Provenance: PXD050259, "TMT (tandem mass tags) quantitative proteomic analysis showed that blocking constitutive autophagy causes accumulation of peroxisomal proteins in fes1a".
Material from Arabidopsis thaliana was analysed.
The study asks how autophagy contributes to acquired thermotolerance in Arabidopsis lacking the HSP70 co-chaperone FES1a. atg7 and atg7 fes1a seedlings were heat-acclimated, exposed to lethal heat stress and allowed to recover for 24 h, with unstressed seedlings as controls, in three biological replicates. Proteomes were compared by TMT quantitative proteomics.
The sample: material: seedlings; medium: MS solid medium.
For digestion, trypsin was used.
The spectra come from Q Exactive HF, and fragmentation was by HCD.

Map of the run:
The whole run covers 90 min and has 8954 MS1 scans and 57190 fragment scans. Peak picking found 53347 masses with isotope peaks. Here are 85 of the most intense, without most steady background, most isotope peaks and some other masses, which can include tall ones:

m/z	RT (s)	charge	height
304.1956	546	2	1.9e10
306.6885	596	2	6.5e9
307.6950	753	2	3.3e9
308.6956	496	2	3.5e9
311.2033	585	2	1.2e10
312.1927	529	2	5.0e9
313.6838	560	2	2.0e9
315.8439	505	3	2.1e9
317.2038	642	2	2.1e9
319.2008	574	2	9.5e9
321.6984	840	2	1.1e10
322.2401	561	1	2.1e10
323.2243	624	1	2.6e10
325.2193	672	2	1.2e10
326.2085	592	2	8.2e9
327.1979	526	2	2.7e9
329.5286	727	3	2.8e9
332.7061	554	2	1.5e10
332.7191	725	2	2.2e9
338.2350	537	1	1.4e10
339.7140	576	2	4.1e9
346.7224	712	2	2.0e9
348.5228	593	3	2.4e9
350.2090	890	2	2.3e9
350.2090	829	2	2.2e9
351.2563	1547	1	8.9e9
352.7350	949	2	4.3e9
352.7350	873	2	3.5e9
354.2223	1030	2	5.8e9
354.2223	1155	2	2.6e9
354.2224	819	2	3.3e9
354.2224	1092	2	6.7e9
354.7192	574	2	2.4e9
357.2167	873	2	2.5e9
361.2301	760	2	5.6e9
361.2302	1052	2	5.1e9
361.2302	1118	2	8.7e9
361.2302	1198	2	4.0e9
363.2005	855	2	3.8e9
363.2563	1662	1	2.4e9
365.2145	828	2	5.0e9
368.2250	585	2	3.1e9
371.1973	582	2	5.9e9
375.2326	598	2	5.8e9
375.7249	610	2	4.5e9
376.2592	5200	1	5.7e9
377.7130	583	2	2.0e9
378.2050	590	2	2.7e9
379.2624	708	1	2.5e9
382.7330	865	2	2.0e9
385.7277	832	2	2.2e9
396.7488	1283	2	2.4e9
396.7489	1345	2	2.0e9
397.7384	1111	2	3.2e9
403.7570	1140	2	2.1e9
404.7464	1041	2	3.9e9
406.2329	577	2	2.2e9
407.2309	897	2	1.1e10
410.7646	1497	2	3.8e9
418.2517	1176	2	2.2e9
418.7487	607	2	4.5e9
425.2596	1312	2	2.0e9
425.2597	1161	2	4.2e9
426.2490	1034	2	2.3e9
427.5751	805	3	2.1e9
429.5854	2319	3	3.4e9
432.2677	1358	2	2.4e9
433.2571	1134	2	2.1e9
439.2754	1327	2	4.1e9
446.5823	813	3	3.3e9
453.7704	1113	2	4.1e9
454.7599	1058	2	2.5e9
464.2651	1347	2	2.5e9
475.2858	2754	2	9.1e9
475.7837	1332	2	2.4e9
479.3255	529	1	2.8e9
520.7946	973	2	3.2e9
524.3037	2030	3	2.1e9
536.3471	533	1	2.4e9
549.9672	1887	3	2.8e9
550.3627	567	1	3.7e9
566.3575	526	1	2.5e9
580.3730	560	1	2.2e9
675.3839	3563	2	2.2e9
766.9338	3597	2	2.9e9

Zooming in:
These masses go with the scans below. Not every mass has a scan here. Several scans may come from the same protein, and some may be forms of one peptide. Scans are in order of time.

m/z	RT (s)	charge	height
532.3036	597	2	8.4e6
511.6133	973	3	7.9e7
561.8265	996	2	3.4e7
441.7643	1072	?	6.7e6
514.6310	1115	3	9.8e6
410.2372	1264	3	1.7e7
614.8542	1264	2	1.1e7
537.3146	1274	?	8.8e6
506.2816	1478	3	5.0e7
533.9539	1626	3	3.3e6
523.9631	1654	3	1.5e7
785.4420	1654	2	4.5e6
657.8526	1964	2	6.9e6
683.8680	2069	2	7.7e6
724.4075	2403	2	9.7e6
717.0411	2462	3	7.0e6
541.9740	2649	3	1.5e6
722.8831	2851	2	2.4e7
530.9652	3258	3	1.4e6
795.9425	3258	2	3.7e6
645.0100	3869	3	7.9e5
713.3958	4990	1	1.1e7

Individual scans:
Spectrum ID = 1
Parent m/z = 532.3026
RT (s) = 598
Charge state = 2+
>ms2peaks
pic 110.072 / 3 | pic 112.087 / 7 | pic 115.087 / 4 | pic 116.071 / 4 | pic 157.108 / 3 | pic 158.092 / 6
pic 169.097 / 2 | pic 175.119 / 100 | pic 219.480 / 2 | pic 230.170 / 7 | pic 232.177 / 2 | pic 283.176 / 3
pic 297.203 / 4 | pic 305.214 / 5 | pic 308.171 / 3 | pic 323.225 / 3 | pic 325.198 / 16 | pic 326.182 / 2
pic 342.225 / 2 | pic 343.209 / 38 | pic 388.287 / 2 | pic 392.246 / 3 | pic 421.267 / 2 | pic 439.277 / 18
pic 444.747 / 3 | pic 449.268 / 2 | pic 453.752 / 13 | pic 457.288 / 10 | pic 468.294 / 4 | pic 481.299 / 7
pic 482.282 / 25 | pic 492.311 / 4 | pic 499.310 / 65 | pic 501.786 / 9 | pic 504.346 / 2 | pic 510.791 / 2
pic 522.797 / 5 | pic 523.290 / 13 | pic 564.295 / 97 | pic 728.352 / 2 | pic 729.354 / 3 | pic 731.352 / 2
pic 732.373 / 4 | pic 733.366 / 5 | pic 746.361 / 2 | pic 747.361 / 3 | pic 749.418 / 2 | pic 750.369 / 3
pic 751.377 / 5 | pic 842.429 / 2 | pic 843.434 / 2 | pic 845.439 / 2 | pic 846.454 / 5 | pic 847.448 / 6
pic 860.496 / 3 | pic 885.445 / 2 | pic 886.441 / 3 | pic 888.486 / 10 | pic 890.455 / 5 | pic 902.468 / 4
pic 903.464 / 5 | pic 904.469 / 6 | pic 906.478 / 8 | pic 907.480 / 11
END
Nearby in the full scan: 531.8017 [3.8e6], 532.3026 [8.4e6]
Top candidate: (+304.21)-SGDPARR at M+1 - very likely
Ions assigned: [(175.12, "y1"), (564.30, "b3"), (499.31, "y4"), (482.28, "y4-NH3"), (325.20, "PAR internal"), (523.29, "precursor-NH3++"), (888.49, "b6"), (481.30, "y4-H2O"), (112.09, "immonium R-NH3"), (158.09, "y1-NH3"), (305.21, "intact tag"), (522.80, "precursor-H2O++"), (157.11, "y1-H2O"), (392.25, "b1"), (444.75, "b6++"), (860.50, "a6"), (449.27, "b2"), (169.10, "PA internal")]

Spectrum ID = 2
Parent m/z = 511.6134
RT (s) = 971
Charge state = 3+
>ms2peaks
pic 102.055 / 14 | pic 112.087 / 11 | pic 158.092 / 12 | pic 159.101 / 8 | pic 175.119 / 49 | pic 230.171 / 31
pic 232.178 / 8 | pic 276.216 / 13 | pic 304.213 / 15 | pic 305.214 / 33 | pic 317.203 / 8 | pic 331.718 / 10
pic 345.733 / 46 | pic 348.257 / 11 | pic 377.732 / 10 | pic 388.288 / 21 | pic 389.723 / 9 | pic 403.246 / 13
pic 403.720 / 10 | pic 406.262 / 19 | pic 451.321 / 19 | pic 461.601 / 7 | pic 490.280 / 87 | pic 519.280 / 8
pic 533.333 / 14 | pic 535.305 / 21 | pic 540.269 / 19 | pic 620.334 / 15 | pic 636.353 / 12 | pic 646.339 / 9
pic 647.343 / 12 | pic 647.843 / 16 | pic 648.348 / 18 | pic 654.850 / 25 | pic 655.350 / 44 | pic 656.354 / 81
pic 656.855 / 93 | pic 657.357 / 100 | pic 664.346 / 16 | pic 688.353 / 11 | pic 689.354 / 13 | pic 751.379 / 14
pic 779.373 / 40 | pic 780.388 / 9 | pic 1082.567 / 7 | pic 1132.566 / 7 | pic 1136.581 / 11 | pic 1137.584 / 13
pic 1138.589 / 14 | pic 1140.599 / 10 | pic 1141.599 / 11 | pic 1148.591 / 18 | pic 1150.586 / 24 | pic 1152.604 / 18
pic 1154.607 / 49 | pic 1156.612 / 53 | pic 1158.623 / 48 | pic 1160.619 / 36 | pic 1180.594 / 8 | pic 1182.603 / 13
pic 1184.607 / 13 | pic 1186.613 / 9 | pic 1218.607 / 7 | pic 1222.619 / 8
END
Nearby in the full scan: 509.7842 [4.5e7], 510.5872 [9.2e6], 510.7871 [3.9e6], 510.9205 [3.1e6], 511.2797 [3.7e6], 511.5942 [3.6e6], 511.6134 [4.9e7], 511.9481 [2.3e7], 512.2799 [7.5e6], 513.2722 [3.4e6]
Top candidate: (+304.21)-TEEDM(+15.99)K(+304.21)R - very likely
Ions assigned: [(490.28, "precursor-CH4SO+++"), (175.12, "y1"), (345.73, "y3-CH4SO++"), (779.37, "b4"), (305.21, "intact tag"), (535.31, "b2"), (406.26, "b1"), (664.35, "b3"), (304.21, "y2++"), (102.06, "immonium E"), (751.38, "a4"), (636.35, "a3"), (158.09, "y1-NH3"), (112.09, "immonium R-NH3"), (377.73, "y3++"), (646.34, "b3-H2O")]

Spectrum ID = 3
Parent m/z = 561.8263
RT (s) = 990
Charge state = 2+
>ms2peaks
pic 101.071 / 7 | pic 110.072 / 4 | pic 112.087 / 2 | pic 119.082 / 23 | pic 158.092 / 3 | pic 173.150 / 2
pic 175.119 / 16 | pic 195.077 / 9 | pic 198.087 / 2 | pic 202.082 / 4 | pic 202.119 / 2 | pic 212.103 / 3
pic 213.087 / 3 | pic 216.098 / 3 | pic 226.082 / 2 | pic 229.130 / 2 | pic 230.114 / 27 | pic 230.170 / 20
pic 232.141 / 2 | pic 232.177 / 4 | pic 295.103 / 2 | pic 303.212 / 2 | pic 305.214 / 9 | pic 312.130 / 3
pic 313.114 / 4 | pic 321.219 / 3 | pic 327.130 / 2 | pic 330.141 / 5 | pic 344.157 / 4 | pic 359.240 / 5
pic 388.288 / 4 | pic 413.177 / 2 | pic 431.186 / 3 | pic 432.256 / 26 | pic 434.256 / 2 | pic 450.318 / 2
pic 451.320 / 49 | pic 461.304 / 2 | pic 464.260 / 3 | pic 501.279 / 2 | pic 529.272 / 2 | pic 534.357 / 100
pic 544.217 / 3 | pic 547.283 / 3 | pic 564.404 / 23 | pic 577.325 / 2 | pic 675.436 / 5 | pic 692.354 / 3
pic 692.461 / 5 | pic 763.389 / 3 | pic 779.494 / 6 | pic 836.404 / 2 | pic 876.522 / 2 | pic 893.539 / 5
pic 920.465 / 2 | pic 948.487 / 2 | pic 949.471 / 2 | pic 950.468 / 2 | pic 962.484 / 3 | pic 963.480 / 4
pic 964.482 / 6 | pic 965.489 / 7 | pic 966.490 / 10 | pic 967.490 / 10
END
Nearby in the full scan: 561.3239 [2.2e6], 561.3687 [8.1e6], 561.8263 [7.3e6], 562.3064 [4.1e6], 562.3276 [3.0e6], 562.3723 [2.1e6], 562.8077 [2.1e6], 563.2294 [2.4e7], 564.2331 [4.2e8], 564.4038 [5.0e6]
Top candidate: TQNSQIK(+304.21) - near certain
Ions assigned: [(451.32, "y1"), (230.11, "b2"), (564.40, "y2"), (305.21, "intact tag"), (101.07, "immonium Q"), (779.49, "y4"), (893.54, "y5"), (692.46, "y3"), (330.14, "QNS internal"), (675.44, "y3-NH3"), (344.16, "b3"), (312.13, "QNS-H2O internal"), (212.10, "b2-H2O"), (213.09, "b2-NH3"), (431.19, "b4"), (202.12, "a2"), (413.18, "b4-H2O"), (327.13, "b3-NH3")]

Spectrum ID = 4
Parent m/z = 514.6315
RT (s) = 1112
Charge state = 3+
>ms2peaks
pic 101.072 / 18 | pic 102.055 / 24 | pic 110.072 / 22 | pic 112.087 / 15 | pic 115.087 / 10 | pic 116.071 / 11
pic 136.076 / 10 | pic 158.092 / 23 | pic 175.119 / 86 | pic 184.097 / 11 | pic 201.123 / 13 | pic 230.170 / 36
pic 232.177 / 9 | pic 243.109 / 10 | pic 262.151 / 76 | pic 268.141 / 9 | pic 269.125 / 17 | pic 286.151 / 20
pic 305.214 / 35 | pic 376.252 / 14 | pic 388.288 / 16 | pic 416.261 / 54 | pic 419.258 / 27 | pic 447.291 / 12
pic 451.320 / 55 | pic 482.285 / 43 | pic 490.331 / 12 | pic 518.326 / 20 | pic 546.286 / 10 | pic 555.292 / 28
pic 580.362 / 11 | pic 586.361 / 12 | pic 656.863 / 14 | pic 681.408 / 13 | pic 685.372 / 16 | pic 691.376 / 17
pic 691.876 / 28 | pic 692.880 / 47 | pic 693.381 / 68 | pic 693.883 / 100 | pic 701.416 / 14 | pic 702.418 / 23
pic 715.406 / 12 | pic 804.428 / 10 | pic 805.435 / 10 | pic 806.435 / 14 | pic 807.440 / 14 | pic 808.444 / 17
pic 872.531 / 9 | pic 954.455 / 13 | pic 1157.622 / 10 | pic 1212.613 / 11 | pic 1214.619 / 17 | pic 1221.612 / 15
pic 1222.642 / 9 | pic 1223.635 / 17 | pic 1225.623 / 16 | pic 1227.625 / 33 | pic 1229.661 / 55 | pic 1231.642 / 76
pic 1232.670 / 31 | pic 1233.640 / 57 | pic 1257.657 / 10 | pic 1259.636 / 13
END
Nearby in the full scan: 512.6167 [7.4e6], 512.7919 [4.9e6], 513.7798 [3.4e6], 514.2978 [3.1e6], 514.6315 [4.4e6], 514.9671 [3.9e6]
Top candidate: (+304.21)-AAREETEK(+304.21) - likely
Ions assigned: [(451.32, "y1"), (305.21, "intact tag"), (102.06, "immonium E"), (112.09, "immonium R-NH3"), (376.25, "b1"), (681.41, "y3"), (715.41, "b4-NH3"), (447.29, "b2"), (586.36, "b3-NH3"), (580.36, "y2"), (546.29, "b7++")]

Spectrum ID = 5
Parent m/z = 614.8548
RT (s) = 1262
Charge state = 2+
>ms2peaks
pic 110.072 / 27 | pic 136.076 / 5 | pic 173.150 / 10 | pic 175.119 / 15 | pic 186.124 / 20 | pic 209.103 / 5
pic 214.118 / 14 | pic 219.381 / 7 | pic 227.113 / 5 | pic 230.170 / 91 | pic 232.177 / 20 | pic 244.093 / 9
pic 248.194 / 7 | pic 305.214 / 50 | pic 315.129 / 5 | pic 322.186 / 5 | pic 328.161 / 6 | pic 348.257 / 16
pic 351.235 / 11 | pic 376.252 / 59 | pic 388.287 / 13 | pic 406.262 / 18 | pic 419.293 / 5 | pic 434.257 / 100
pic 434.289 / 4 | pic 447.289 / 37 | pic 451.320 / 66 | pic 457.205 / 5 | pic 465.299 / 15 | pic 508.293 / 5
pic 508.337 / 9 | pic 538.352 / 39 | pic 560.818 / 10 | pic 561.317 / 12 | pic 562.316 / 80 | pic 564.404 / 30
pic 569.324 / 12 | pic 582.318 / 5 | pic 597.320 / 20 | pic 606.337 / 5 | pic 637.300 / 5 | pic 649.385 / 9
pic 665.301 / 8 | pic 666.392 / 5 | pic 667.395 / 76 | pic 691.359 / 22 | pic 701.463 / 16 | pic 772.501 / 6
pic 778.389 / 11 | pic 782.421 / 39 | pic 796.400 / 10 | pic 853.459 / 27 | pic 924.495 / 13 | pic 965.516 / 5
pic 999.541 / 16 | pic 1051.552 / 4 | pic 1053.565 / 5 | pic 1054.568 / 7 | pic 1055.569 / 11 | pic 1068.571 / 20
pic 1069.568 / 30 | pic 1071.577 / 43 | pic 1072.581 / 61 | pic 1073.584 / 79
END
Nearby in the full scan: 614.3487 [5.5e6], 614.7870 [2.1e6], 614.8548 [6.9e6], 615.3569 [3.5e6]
Top candidate: NVNEAHLK(+304.21) - very likely
Ions assigned: [(451.32, "y1"), (305.21, "intact tag"), (564.40, "y2"), (110.07, "immonium H"), (186.12, "a2"), (701.46, "y3"), (214.12, "b2"), (778.39, "b7"), (665.30, "b6"), (328.16, "b3"), (772.50, "y4"), (457.21, "b4"), (508.29, "y6++"), (606.34, "precursor-NH3++")]

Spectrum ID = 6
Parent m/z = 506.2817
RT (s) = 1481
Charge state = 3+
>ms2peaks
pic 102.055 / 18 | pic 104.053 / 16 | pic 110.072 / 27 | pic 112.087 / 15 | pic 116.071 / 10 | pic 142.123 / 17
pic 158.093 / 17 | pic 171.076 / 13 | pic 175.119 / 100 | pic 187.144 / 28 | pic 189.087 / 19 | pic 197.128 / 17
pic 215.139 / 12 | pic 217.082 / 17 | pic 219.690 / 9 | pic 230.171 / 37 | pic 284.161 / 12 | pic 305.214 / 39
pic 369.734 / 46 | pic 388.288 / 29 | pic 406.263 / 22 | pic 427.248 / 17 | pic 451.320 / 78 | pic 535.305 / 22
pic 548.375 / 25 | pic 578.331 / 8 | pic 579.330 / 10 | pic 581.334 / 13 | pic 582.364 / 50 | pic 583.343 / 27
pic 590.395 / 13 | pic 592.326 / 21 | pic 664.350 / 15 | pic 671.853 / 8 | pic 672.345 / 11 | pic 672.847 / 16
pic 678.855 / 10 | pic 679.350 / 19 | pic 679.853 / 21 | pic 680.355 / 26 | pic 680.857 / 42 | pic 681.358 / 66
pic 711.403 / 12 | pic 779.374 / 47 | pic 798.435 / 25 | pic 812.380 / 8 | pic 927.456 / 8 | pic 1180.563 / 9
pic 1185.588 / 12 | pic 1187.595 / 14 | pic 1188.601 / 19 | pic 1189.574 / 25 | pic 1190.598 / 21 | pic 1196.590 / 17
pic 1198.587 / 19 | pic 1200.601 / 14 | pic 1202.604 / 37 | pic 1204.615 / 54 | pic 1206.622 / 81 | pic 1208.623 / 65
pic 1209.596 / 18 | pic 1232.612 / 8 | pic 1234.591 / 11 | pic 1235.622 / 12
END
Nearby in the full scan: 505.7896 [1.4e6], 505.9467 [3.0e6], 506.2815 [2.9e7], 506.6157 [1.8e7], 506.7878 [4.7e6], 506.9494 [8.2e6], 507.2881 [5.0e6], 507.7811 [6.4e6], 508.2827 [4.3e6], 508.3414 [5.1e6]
Against scan 2, this peptide measures about 16.00 Da lighter. Shared peaks include that scan's b1, b2, b3, b4 and y1. Moved by the same mass, divided by the ion's charge: that scan's y3++ to 369.73.
Top candidate: (+304.21)-TEEDMK(+304.21)R - near certain
Ions assigned: [(175.12, "y1"), (779.37, "b4"), (369.73, "y3++"), (305.21, "intact tag"), (535.31, "b2"), (406.26, "b1"), (102.06, "immonium E"), (158.09, "y1-NH3"), (427.25, "y4++"), (104.05, "immonium M"), (112.09, "immonium R-NH3"), (664.35, "b3"), (590.40, "y2-NH3")]

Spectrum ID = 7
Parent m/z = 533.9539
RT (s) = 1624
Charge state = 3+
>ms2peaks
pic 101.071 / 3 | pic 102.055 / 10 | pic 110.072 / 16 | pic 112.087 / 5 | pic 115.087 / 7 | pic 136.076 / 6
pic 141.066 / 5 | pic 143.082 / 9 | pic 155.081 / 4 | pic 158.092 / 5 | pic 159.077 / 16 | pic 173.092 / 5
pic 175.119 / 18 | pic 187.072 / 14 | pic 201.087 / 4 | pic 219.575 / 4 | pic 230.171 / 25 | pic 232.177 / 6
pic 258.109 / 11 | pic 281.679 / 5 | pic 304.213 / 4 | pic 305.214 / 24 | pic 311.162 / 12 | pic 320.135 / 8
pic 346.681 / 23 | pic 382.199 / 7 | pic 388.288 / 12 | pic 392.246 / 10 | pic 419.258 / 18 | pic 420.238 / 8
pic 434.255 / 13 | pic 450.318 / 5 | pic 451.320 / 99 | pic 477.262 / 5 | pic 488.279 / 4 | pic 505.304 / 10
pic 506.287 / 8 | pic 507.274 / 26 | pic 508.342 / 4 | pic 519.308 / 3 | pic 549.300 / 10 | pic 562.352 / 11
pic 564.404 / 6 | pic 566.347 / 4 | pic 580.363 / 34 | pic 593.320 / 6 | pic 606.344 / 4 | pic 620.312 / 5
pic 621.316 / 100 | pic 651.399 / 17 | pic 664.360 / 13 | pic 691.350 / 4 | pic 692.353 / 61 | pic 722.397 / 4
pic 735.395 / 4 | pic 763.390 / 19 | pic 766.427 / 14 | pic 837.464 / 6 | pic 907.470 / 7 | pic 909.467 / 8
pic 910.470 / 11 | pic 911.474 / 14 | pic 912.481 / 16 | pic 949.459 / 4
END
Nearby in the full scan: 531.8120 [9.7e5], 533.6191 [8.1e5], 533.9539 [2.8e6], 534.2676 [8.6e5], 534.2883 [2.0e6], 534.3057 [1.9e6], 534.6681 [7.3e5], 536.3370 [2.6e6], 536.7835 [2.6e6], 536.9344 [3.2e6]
Top candidate: (+304.21)-SDNAAADAEK(+304.21) - near certain
Ions assigned: [(621.32, "b3"), (451.32, "y1"), (692.35, "b4"), (580.36, "y2"), (507.27, "b2"), (305.21, "intact tag"), (763.39, "b5"), (651.40, "y3"), (159.08, "AD-CO internal"), (766.43, "y4"), (187.07, "AD internal"), (664.36, "a4"), (562.35, "y2-H2O"), (258.11, "AAD internal"), (392.25, "b1"), (102.06, "immonium E"), (143.08, "AA internal"), (115.09, "AA-CO internal"), (593.32, "a3"), (837.46, "y5"), (281.68, "y2-H2O++"), (173.09, "AE-CO internal"), (949.46, "b7"), (201.09, "AE internal"), (735.40, "a5")]

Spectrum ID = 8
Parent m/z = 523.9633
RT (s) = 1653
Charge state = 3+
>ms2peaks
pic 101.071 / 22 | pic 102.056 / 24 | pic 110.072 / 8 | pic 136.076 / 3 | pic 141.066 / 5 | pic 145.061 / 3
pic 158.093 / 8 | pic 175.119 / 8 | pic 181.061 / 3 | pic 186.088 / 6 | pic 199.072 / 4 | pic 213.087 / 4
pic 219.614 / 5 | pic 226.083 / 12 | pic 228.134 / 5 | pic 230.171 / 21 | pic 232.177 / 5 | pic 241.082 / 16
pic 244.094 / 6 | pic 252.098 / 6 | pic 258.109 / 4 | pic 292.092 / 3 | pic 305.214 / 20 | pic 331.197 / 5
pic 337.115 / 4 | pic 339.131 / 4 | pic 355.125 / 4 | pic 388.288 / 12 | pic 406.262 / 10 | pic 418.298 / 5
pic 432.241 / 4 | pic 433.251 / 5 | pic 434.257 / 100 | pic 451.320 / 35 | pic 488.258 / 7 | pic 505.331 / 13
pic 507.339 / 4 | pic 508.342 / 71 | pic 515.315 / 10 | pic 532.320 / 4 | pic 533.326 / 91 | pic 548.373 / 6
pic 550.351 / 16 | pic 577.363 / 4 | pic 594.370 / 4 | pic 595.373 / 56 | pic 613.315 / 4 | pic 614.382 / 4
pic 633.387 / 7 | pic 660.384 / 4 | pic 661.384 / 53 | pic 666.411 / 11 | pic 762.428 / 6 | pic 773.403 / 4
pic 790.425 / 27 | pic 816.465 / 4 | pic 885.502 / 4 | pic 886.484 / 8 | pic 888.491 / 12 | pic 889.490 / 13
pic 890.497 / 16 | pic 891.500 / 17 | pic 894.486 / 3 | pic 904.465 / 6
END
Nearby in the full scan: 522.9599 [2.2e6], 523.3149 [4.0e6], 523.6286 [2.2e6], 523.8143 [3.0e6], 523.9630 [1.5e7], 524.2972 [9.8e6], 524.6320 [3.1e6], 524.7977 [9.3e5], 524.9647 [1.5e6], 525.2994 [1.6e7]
Top candidate: (+304.21)-EVQENASGK(+304.21) - near certain
Ions assigned: [(434.26, "b1"), (533.33, "b2"), (508.34, "y2"), (595.37, "y3"), (661.38, "b3"), (451.32, "y1"), (790.43, "b4"), (102.06, "immonium E"), (101.07, "immonium Q"), (305.21, "intact tag"), (505.33, "a2"), (226.08, "EN-H2O internal"), (666.41, "y4"), (406.26, "a1"), (515.32, "b2-H2O"), (158.09, "NA-CO internal"), (633.39, "a3"), (904.47, "b5"), (762.43, "a4"), (244.09, "EN internal"), (186.09, "NA internal"), (228.13, "VQ internal"), (258.11, "QE internal"), (773.40, "b4-NH3"), (577.36, "y3-H2O"), (145.06, "SG internal")]

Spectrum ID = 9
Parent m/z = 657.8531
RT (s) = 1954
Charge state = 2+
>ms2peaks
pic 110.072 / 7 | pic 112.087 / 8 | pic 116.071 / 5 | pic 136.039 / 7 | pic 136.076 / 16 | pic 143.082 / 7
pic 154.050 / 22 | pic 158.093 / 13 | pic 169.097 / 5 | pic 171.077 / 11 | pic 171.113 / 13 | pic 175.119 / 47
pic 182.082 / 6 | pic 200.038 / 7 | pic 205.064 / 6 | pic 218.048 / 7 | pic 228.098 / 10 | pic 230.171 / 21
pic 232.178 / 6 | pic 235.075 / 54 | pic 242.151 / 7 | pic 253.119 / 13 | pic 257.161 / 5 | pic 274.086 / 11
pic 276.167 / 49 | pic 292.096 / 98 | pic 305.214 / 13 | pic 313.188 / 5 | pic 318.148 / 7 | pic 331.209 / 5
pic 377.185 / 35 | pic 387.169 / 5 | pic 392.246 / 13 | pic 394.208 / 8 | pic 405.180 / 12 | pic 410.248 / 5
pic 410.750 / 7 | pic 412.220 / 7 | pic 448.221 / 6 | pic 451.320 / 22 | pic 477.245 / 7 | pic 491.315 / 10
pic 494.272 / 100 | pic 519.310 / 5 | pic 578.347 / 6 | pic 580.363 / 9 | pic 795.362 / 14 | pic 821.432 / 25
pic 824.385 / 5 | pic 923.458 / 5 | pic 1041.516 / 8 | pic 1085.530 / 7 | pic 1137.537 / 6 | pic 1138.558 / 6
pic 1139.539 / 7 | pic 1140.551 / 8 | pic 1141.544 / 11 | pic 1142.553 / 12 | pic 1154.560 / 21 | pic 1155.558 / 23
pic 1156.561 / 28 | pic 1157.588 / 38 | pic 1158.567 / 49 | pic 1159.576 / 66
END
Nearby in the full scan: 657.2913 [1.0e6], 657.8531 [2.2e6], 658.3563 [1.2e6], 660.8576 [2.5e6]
Top candidate: (+304.21)-SVSQDYGVR - near certain
Ions assigned: [(494.27, "y4"), (175.12, "y1"), (821.43, "b5"), (136.08, "immonium Y"), (392.25, "b1"), (158.09, "y1-NH3"), (305.21, "intact tag"), (491.32, "b2"), (112.09, "immonium R-NH3"), (1041.52, "b7"), (477.25, "y4-NH3"), (578.35, "b3"), (923.46, "y8"), (331.21, "y3"), (824.39, "y7"), (257.16, "y2-NH3")]

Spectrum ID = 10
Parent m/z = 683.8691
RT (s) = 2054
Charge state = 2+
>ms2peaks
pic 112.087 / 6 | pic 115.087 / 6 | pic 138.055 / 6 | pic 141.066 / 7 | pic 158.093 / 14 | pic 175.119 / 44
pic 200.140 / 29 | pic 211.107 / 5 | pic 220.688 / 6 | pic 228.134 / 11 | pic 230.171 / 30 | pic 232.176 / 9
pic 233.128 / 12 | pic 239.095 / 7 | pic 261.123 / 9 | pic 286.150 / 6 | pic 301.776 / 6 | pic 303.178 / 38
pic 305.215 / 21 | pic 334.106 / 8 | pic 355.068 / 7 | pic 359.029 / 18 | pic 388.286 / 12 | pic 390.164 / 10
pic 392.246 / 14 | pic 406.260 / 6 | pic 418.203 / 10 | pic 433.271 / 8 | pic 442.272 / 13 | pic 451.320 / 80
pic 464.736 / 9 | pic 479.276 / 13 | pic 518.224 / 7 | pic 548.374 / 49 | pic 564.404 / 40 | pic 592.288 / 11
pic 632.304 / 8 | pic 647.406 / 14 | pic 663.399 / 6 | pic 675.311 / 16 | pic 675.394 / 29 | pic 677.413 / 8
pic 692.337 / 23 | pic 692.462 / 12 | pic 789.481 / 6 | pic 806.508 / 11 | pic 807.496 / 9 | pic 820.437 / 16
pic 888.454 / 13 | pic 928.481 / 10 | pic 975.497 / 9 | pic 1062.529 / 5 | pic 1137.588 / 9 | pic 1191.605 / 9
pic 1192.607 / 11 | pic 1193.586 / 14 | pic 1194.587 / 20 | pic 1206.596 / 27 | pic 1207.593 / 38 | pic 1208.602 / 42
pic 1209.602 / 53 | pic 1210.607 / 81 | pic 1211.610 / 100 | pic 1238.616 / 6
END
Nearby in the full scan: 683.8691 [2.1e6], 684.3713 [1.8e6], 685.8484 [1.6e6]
Top candidate: (+304.21)-SSPVPYEGAR - near certain
Ions assigned: [(175.12, "y1"), (303.18, "y3"), (675.39, "b4"), (692.34, "y6"), (305.22, "intact tag"), (675.31, "y6-NH3"), (647.41, "a4"), (392.25, "b1"), (158.09, "y1-NH3"), (888.45, "y8"), (479.28, "b2"), (1192.61, "b9"), (975.50, "y9"), (286.15, "y3-NH3"), (112.09, "immonium R-NH3")]

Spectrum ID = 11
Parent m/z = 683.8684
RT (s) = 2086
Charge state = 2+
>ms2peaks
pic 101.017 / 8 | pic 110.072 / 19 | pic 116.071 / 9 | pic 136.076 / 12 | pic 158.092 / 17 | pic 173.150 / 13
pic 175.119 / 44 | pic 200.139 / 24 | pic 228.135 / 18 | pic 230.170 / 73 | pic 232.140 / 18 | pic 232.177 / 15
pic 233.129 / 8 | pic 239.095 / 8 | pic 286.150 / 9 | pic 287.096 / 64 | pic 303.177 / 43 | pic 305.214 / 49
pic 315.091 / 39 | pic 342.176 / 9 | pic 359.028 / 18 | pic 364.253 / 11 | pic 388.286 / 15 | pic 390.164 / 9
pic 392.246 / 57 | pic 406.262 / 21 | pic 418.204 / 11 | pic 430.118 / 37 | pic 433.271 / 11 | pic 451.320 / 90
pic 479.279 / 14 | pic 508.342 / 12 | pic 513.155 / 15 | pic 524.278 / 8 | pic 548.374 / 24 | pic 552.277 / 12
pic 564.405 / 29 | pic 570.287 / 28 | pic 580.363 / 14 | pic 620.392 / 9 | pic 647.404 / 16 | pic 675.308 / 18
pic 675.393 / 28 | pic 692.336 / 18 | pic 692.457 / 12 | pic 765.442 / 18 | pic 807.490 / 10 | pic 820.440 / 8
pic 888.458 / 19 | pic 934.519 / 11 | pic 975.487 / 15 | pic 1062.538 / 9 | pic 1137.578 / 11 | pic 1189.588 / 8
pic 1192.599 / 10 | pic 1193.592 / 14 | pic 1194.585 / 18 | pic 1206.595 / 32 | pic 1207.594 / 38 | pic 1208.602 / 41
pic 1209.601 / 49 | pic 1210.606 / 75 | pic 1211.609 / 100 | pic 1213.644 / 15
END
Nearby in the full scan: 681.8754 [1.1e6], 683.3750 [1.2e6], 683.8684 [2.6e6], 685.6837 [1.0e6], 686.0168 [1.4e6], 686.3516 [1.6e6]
Same precursor as scan 10. Shared peaks include that scan's b1, b2, b4, y1, y3, y6, y8 and y9.
Top candidate: (+304.21)-SSPVPYEGAR - near certain
Ions assigned: [(392.25, "b1"), (305.21, "intact tag"), (175.12, "y1"), (303.18, "y3"), (675.39, "b4"), (888.46, "y8"), (675.31, "y6-NH3"), (692.34, "y6"), (158.09, "y1-NH3"), (647.40, "a4"), (975.49, "y9"), (479.28, "b2"), (136.08, "immonium Y"), (364.25, "a1"), (390.16, "PYE internal"), (286.15, "y3-NH3")]

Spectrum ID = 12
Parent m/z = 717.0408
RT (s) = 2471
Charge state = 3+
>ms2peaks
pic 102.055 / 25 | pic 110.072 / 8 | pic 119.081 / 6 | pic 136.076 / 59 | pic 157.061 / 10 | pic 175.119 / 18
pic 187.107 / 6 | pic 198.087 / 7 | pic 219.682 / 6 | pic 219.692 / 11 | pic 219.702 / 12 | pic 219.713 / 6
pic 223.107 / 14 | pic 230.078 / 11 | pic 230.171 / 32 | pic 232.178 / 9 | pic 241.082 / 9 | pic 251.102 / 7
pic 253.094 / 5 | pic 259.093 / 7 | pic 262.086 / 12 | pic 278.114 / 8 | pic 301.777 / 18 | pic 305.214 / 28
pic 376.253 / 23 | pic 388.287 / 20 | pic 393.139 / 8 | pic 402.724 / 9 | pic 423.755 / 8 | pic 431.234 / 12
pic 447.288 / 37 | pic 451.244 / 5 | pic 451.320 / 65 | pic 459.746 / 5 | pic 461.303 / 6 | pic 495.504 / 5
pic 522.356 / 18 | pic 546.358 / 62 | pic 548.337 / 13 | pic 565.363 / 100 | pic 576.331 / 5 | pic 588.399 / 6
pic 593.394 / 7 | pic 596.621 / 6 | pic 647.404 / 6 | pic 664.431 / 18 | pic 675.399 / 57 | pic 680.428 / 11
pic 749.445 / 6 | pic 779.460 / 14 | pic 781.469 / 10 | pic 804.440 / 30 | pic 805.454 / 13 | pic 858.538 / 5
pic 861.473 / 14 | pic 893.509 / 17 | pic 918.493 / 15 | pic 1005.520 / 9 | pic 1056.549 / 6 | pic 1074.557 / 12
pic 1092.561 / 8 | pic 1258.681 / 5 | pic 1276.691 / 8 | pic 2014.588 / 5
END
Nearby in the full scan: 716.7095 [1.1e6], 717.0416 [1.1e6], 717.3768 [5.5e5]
Top candidate: (+304.21)-AAVEEGGSSYNDVNK(+304.21) at M+1 - near certain
Ions assigned: [(565.36, "y2"), (451.32, "y1"), (546.36, "b3"), (136.08, "immonium Y"), (675.40, "b4"), (447.29, "b2"), (804.44, "b5"), (305.21, "intact tag"), (102.06, "immonium E"), (376.25, "b1"), (664.43, "y3"), (893.51, "y5"), (918.49, "b7"), (861.47, "b6"), (779.46, "y4"), (223.11, "SY-CO internal"), (548.34, "y2-NH3"), (1074.56, "precursor++"), (230.08, "ND internal"), (1005.52, "b8"), (241.08, "EE-H2O internal"), (1092.56, "b9"), (278.11, "YN internal"), (393.14, "YND internal"), (259.09, "EE internal"), (251.10, "SY internal"), (647.40, "y3-NH3")]

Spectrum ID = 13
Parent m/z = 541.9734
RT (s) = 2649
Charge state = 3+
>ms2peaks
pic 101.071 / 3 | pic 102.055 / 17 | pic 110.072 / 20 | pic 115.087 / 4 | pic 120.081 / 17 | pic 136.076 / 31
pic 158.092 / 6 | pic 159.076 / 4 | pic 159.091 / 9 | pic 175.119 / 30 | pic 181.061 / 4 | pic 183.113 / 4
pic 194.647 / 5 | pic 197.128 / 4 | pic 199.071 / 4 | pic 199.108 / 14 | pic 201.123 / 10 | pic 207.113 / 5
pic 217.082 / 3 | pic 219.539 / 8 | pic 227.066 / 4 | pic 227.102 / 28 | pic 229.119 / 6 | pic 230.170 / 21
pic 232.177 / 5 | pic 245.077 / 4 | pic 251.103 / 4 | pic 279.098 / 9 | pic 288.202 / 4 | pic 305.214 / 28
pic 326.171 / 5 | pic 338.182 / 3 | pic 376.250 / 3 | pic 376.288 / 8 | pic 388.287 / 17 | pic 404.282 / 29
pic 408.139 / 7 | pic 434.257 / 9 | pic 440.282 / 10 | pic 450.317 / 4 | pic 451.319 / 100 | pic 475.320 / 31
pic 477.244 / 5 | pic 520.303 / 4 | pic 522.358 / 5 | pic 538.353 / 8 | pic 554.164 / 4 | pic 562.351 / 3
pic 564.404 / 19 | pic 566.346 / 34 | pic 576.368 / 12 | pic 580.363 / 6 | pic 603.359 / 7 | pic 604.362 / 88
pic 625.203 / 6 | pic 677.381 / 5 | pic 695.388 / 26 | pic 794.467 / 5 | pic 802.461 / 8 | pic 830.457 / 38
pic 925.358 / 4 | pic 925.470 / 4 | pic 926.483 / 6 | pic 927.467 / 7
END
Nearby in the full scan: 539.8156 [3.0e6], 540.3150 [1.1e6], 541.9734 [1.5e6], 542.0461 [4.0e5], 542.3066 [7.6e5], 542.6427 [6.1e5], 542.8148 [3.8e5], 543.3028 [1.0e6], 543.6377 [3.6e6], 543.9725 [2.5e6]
Top candidate: (+304.21)-VAEPEVEDK(+304.21) - near certain
Ions assigned: [(451.32, "y1"), (604.36, "b3"), (830.46, "b5"), (566.35, "y2"), (475.32, "b2"), (404.28, "b1"), (227.10, "EP internal"), (305.21, "intact tag"), (695.39, "y3"), (102.06, "immonium E"), (199.11, "EP-CO internal"), (576.37, "a3"), (201.12, "EV-CO internal"), (376.29, "a1"), (802.46, "a5"), (229.12, "EV internal"), (677.38, "y3-H2O"), (326.17, "PEV internal"), (227.07, "ED-H2O internal"), (245.08, "ED internal"), (217.08, "ED-CO internal")]

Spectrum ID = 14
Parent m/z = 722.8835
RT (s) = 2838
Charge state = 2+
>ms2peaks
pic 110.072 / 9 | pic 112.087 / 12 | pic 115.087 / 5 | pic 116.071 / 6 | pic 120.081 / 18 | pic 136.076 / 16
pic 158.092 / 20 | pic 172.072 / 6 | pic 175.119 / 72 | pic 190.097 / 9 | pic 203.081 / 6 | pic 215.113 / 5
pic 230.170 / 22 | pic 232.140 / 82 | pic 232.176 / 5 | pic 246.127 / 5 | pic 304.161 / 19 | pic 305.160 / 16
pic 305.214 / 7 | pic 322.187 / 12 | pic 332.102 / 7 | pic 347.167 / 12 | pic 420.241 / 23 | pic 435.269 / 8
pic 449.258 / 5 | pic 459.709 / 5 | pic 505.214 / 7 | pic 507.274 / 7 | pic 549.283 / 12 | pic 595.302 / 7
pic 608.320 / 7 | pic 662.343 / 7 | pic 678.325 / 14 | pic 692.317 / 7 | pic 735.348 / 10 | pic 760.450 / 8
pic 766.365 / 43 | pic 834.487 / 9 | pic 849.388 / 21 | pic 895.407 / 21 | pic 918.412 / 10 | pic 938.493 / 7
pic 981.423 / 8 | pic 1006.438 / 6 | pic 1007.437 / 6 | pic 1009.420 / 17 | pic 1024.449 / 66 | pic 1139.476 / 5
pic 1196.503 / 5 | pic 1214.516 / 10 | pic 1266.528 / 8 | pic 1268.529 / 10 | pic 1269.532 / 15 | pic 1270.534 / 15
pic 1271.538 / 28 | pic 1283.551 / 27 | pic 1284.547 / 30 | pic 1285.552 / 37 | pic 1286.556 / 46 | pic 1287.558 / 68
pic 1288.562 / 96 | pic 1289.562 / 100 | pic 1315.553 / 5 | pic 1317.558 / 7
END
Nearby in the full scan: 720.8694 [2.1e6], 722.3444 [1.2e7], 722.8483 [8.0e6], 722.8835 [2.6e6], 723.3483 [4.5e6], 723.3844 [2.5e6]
Top candidate: (+304.21)-SDTILYTN(+0.98)GR - near certain
Ions assigned: [(232.14, "y2"), (175.12, "y1"), (158.09, "y1-NH3"), (136.08, "immonium Y"), (347.17, "y3"), (112.09, "immonium R-NH3"), (834.49, "b5"), (608.32, "b3"), (305.21, "intact tag"), (507.27, "b2"), (938.49, "y8"), (215.11, "y2-NH3")]

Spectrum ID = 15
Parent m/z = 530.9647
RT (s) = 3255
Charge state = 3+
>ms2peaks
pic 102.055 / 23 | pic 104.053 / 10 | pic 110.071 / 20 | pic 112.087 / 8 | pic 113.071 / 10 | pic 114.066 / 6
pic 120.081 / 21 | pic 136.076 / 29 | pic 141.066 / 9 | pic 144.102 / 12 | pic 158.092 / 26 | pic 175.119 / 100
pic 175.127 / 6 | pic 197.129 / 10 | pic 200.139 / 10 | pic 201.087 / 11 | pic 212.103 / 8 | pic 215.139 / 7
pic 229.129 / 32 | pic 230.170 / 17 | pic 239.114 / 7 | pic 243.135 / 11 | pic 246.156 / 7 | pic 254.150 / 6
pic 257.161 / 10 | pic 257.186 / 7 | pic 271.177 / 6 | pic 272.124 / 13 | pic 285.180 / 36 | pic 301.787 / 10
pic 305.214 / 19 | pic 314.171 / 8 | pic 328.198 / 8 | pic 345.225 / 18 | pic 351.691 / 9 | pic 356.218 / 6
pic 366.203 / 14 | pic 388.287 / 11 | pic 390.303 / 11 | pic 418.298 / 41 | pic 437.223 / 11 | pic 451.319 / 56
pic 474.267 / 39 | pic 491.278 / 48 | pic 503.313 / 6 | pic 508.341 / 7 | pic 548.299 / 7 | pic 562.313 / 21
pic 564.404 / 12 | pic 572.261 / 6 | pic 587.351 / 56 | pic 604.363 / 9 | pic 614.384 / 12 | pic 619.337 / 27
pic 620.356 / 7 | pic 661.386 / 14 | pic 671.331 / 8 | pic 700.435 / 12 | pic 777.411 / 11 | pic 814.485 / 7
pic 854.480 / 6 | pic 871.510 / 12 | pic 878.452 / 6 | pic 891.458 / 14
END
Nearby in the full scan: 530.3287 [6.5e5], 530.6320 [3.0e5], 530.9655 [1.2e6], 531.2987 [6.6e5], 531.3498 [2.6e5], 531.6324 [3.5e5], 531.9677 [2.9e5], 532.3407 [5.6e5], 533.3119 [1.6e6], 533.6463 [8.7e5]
Top candidate: (+304.21)-GEAGTGNIIEAVR - near certain
Ions assigned: [(175.12, "y1"), (587.35, "y5"), (491.28, "b2"), (474.27, "y4"), (619.34, "b4"), (158.09, "y1-NH3"), (102.06, "immonium E"), (562.31, "b3"), (305.21, "intact tag"), (345.23, "y3"), (891.46, "b7"), (700.44, "y6"), (777.41, "b6"), (257.16, "y2-NH3"), (314.17, "IEA internal"), (112.09, "immonium R-NH3"), (328.20, "y3-NH3"), (814.49, "y7"), (356.22, "IIE internal"), (854.48, "y8-NH3")]

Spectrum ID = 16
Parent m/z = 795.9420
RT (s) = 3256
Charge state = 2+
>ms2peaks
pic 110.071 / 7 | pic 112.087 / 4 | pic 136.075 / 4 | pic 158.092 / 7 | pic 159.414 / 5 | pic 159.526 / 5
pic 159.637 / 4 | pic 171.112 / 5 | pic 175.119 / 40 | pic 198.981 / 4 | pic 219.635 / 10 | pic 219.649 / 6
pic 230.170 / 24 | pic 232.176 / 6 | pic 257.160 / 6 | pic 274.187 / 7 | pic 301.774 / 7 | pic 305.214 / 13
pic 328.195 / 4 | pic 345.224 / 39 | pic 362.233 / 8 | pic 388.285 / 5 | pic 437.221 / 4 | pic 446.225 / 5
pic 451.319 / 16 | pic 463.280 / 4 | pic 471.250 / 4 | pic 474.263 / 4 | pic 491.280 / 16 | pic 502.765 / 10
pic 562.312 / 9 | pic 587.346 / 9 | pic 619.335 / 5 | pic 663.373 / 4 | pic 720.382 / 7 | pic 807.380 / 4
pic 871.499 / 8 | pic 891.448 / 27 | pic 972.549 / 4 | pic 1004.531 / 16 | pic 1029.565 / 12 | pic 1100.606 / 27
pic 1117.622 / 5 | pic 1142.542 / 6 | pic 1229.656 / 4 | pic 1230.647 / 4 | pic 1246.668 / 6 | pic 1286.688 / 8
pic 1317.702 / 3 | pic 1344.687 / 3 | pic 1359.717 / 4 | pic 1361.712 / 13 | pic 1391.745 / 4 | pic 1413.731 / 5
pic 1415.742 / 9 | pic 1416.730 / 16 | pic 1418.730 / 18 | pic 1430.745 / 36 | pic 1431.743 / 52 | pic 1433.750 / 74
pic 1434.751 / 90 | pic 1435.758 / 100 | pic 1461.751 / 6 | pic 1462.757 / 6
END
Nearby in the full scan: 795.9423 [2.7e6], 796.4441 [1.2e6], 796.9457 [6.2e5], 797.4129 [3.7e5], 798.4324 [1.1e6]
Same neutral mass as scan 15, in a different charge state and at about the same time. Shared peaks include that scan's b2, b3, b4, b7, y1, y3, y4 and y5.
Top candidate: (+304.21)-GEAGTGNIIEAVR - near certain
Ions assigned: [(175.12, "y1"), (345.22, "y3"), (891.45, "b7"), (1100.61, "y11"), (1004.53, "b8"), (491.28, "b2"), (305.21, "intact tag"), (1029.57, "y10"), (562.31, "b3"), (587.35, "y5"), (871.50, "y8"), (362.23, "b1"), (158.09, "y1-NH3"), (720.38, "b5"), (274.19, "y2"), (1246.67, "b10"), (257.16, "y2-NH3"), (1117.62, "b9"), (619.34, "b4"), (463.28, "a2"), (112.09, "immonium R-NH3"), (972.55, "y9"), (328.20, "y3-NH3"), (474.26, "y4"), (1229.66, "y12"), (1317.70, "b11")]

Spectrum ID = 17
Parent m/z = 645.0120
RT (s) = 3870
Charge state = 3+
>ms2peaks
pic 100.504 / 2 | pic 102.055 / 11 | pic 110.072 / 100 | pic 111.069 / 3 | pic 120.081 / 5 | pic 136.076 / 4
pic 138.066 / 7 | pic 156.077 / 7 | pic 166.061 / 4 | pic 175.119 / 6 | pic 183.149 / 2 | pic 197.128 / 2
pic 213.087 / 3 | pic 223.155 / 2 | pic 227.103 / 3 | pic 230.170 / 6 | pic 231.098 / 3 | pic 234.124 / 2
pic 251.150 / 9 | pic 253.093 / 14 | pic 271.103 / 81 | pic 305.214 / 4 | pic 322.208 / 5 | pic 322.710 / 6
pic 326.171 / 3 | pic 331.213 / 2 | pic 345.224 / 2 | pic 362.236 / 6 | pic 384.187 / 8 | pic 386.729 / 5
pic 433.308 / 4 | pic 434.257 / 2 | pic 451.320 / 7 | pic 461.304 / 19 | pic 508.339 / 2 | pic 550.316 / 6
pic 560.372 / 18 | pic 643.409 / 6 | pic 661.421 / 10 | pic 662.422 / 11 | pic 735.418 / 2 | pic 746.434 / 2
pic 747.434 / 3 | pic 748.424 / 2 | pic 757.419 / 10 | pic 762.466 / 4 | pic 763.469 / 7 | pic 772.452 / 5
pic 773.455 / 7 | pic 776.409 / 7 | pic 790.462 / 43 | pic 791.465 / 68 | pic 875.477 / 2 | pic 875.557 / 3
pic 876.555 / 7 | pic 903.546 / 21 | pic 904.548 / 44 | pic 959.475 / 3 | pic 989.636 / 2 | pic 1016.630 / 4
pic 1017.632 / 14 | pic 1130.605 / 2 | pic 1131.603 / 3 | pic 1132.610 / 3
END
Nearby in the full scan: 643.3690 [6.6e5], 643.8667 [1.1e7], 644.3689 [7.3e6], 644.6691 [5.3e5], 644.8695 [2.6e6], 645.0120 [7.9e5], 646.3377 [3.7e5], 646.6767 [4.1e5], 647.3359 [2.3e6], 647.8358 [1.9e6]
Top candidate: (+304.21)-SGTPEVVSDPLSDVAR - toss-up
Ions assigned: [(102.06, "immonium E"), (757.42, "y7"), (776.41, "b5"), (175.12, "y1"), (550.32, "b3"), (305.21, "intact tag"), (959.48, "y9"), (345.22, "y3"), (875.48, "b6")]

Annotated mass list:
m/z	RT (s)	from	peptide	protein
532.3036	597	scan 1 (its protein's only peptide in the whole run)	(+304.21)-SGDPARR at M+1	PDX13 (rests on one peptide)
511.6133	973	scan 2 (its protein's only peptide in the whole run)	(+304.21)-TEEDM(+15.99)K(+304.21)R	HEME1 (rests on one peptide)
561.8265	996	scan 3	TQNSQIK(+304.21)	AIP1-2
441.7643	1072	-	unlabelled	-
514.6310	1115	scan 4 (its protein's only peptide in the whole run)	(+304.21)-AAREETEK(+304.21) (uncertain)	SQD2, if the peptide is right (rests on one peptide)
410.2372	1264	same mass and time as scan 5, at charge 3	NVNEAHLK(+304.21)	SR45
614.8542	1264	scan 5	NVNEAHLK(+304.21)	SR45
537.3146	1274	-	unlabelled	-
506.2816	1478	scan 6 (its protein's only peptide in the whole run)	(+304.21)-TEEDMK(+304.21)R	HEME1 (rests on one peptide)
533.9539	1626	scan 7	(+304.21)-SDNAAADAEK(+304.21)	SR45
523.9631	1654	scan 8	(+304.21)-EVQENASGK(+304.21)	DEK4
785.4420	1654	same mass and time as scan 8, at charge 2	(+304.21)-EVQENASGK(+304.21)	DEK4
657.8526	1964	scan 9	(+304.21)-SVSQDYGVR	PDIL2-2
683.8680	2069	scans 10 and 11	(+304.21)-SSPVPYEGAR	PDIL2-2
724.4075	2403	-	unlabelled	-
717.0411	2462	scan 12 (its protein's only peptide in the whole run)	(+304.21)-AAVEEGGSSYNDVNK(+304.21) at M+1	UGT73B4 (or a close relative) (rests on one peptide)
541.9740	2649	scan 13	(+304.21)-VAEPEVEDK(+304.21)	DEK4
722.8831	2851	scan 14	(+304.21)-SDTILYTN(+0.98)GR	AIP1-2
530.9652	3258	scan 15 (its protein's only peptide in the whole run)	(+304.21)-GEAGTGNIIEAVR	PDX13 (rests on one peptide)
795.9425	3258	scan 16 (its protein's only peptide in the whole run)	(+304.21)-GEAGTGNIIEAVR	PDX13 (rests on one peptide)
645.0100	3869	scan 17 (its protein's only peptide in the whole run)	(+304.21)-SGTPEVVSDPLSDVAR (uncertain)	HCF101, if the peptide is right (rests on one peptide)
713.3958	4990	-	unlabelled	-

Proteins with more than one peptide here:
- Scans 1, 15 and 16: 2 peptides of Pyridoxal 5'-phosphate synthase subunit PDX1.3 (PDX13, Q8L940). These scans cover residues 166-178 and 257-263 of its 309 residues.
- Scans 3 and 14: 2 peptides of Actin-interacting protein 1-2 (AIP1-2, Q9LV35). These scans cover residues 27-36 and 365-371 of its 609 residues.
- Scans 5 and 7: 2 peptides of Serine/arginine-rich splicing factor SR45 (SR45, Q9SEE9). These scans cover residues 108-115 and 199-208 of its 414 residues.
- Scans 8 and 13: 2 peptides of DEK domain-containing chromatin-associated protein 4 (DEK4, F4K4Y5). These scans cover residues 31-39 and 230-238 of its 778 residues.
- Scans 9, 10 and 11: 2 peptides of Protein disulfide-isomerase like 2-2 (PDIL2-2, Q9MAU6). These scans cover residues 95-103 and 251-260 of its 447 residues.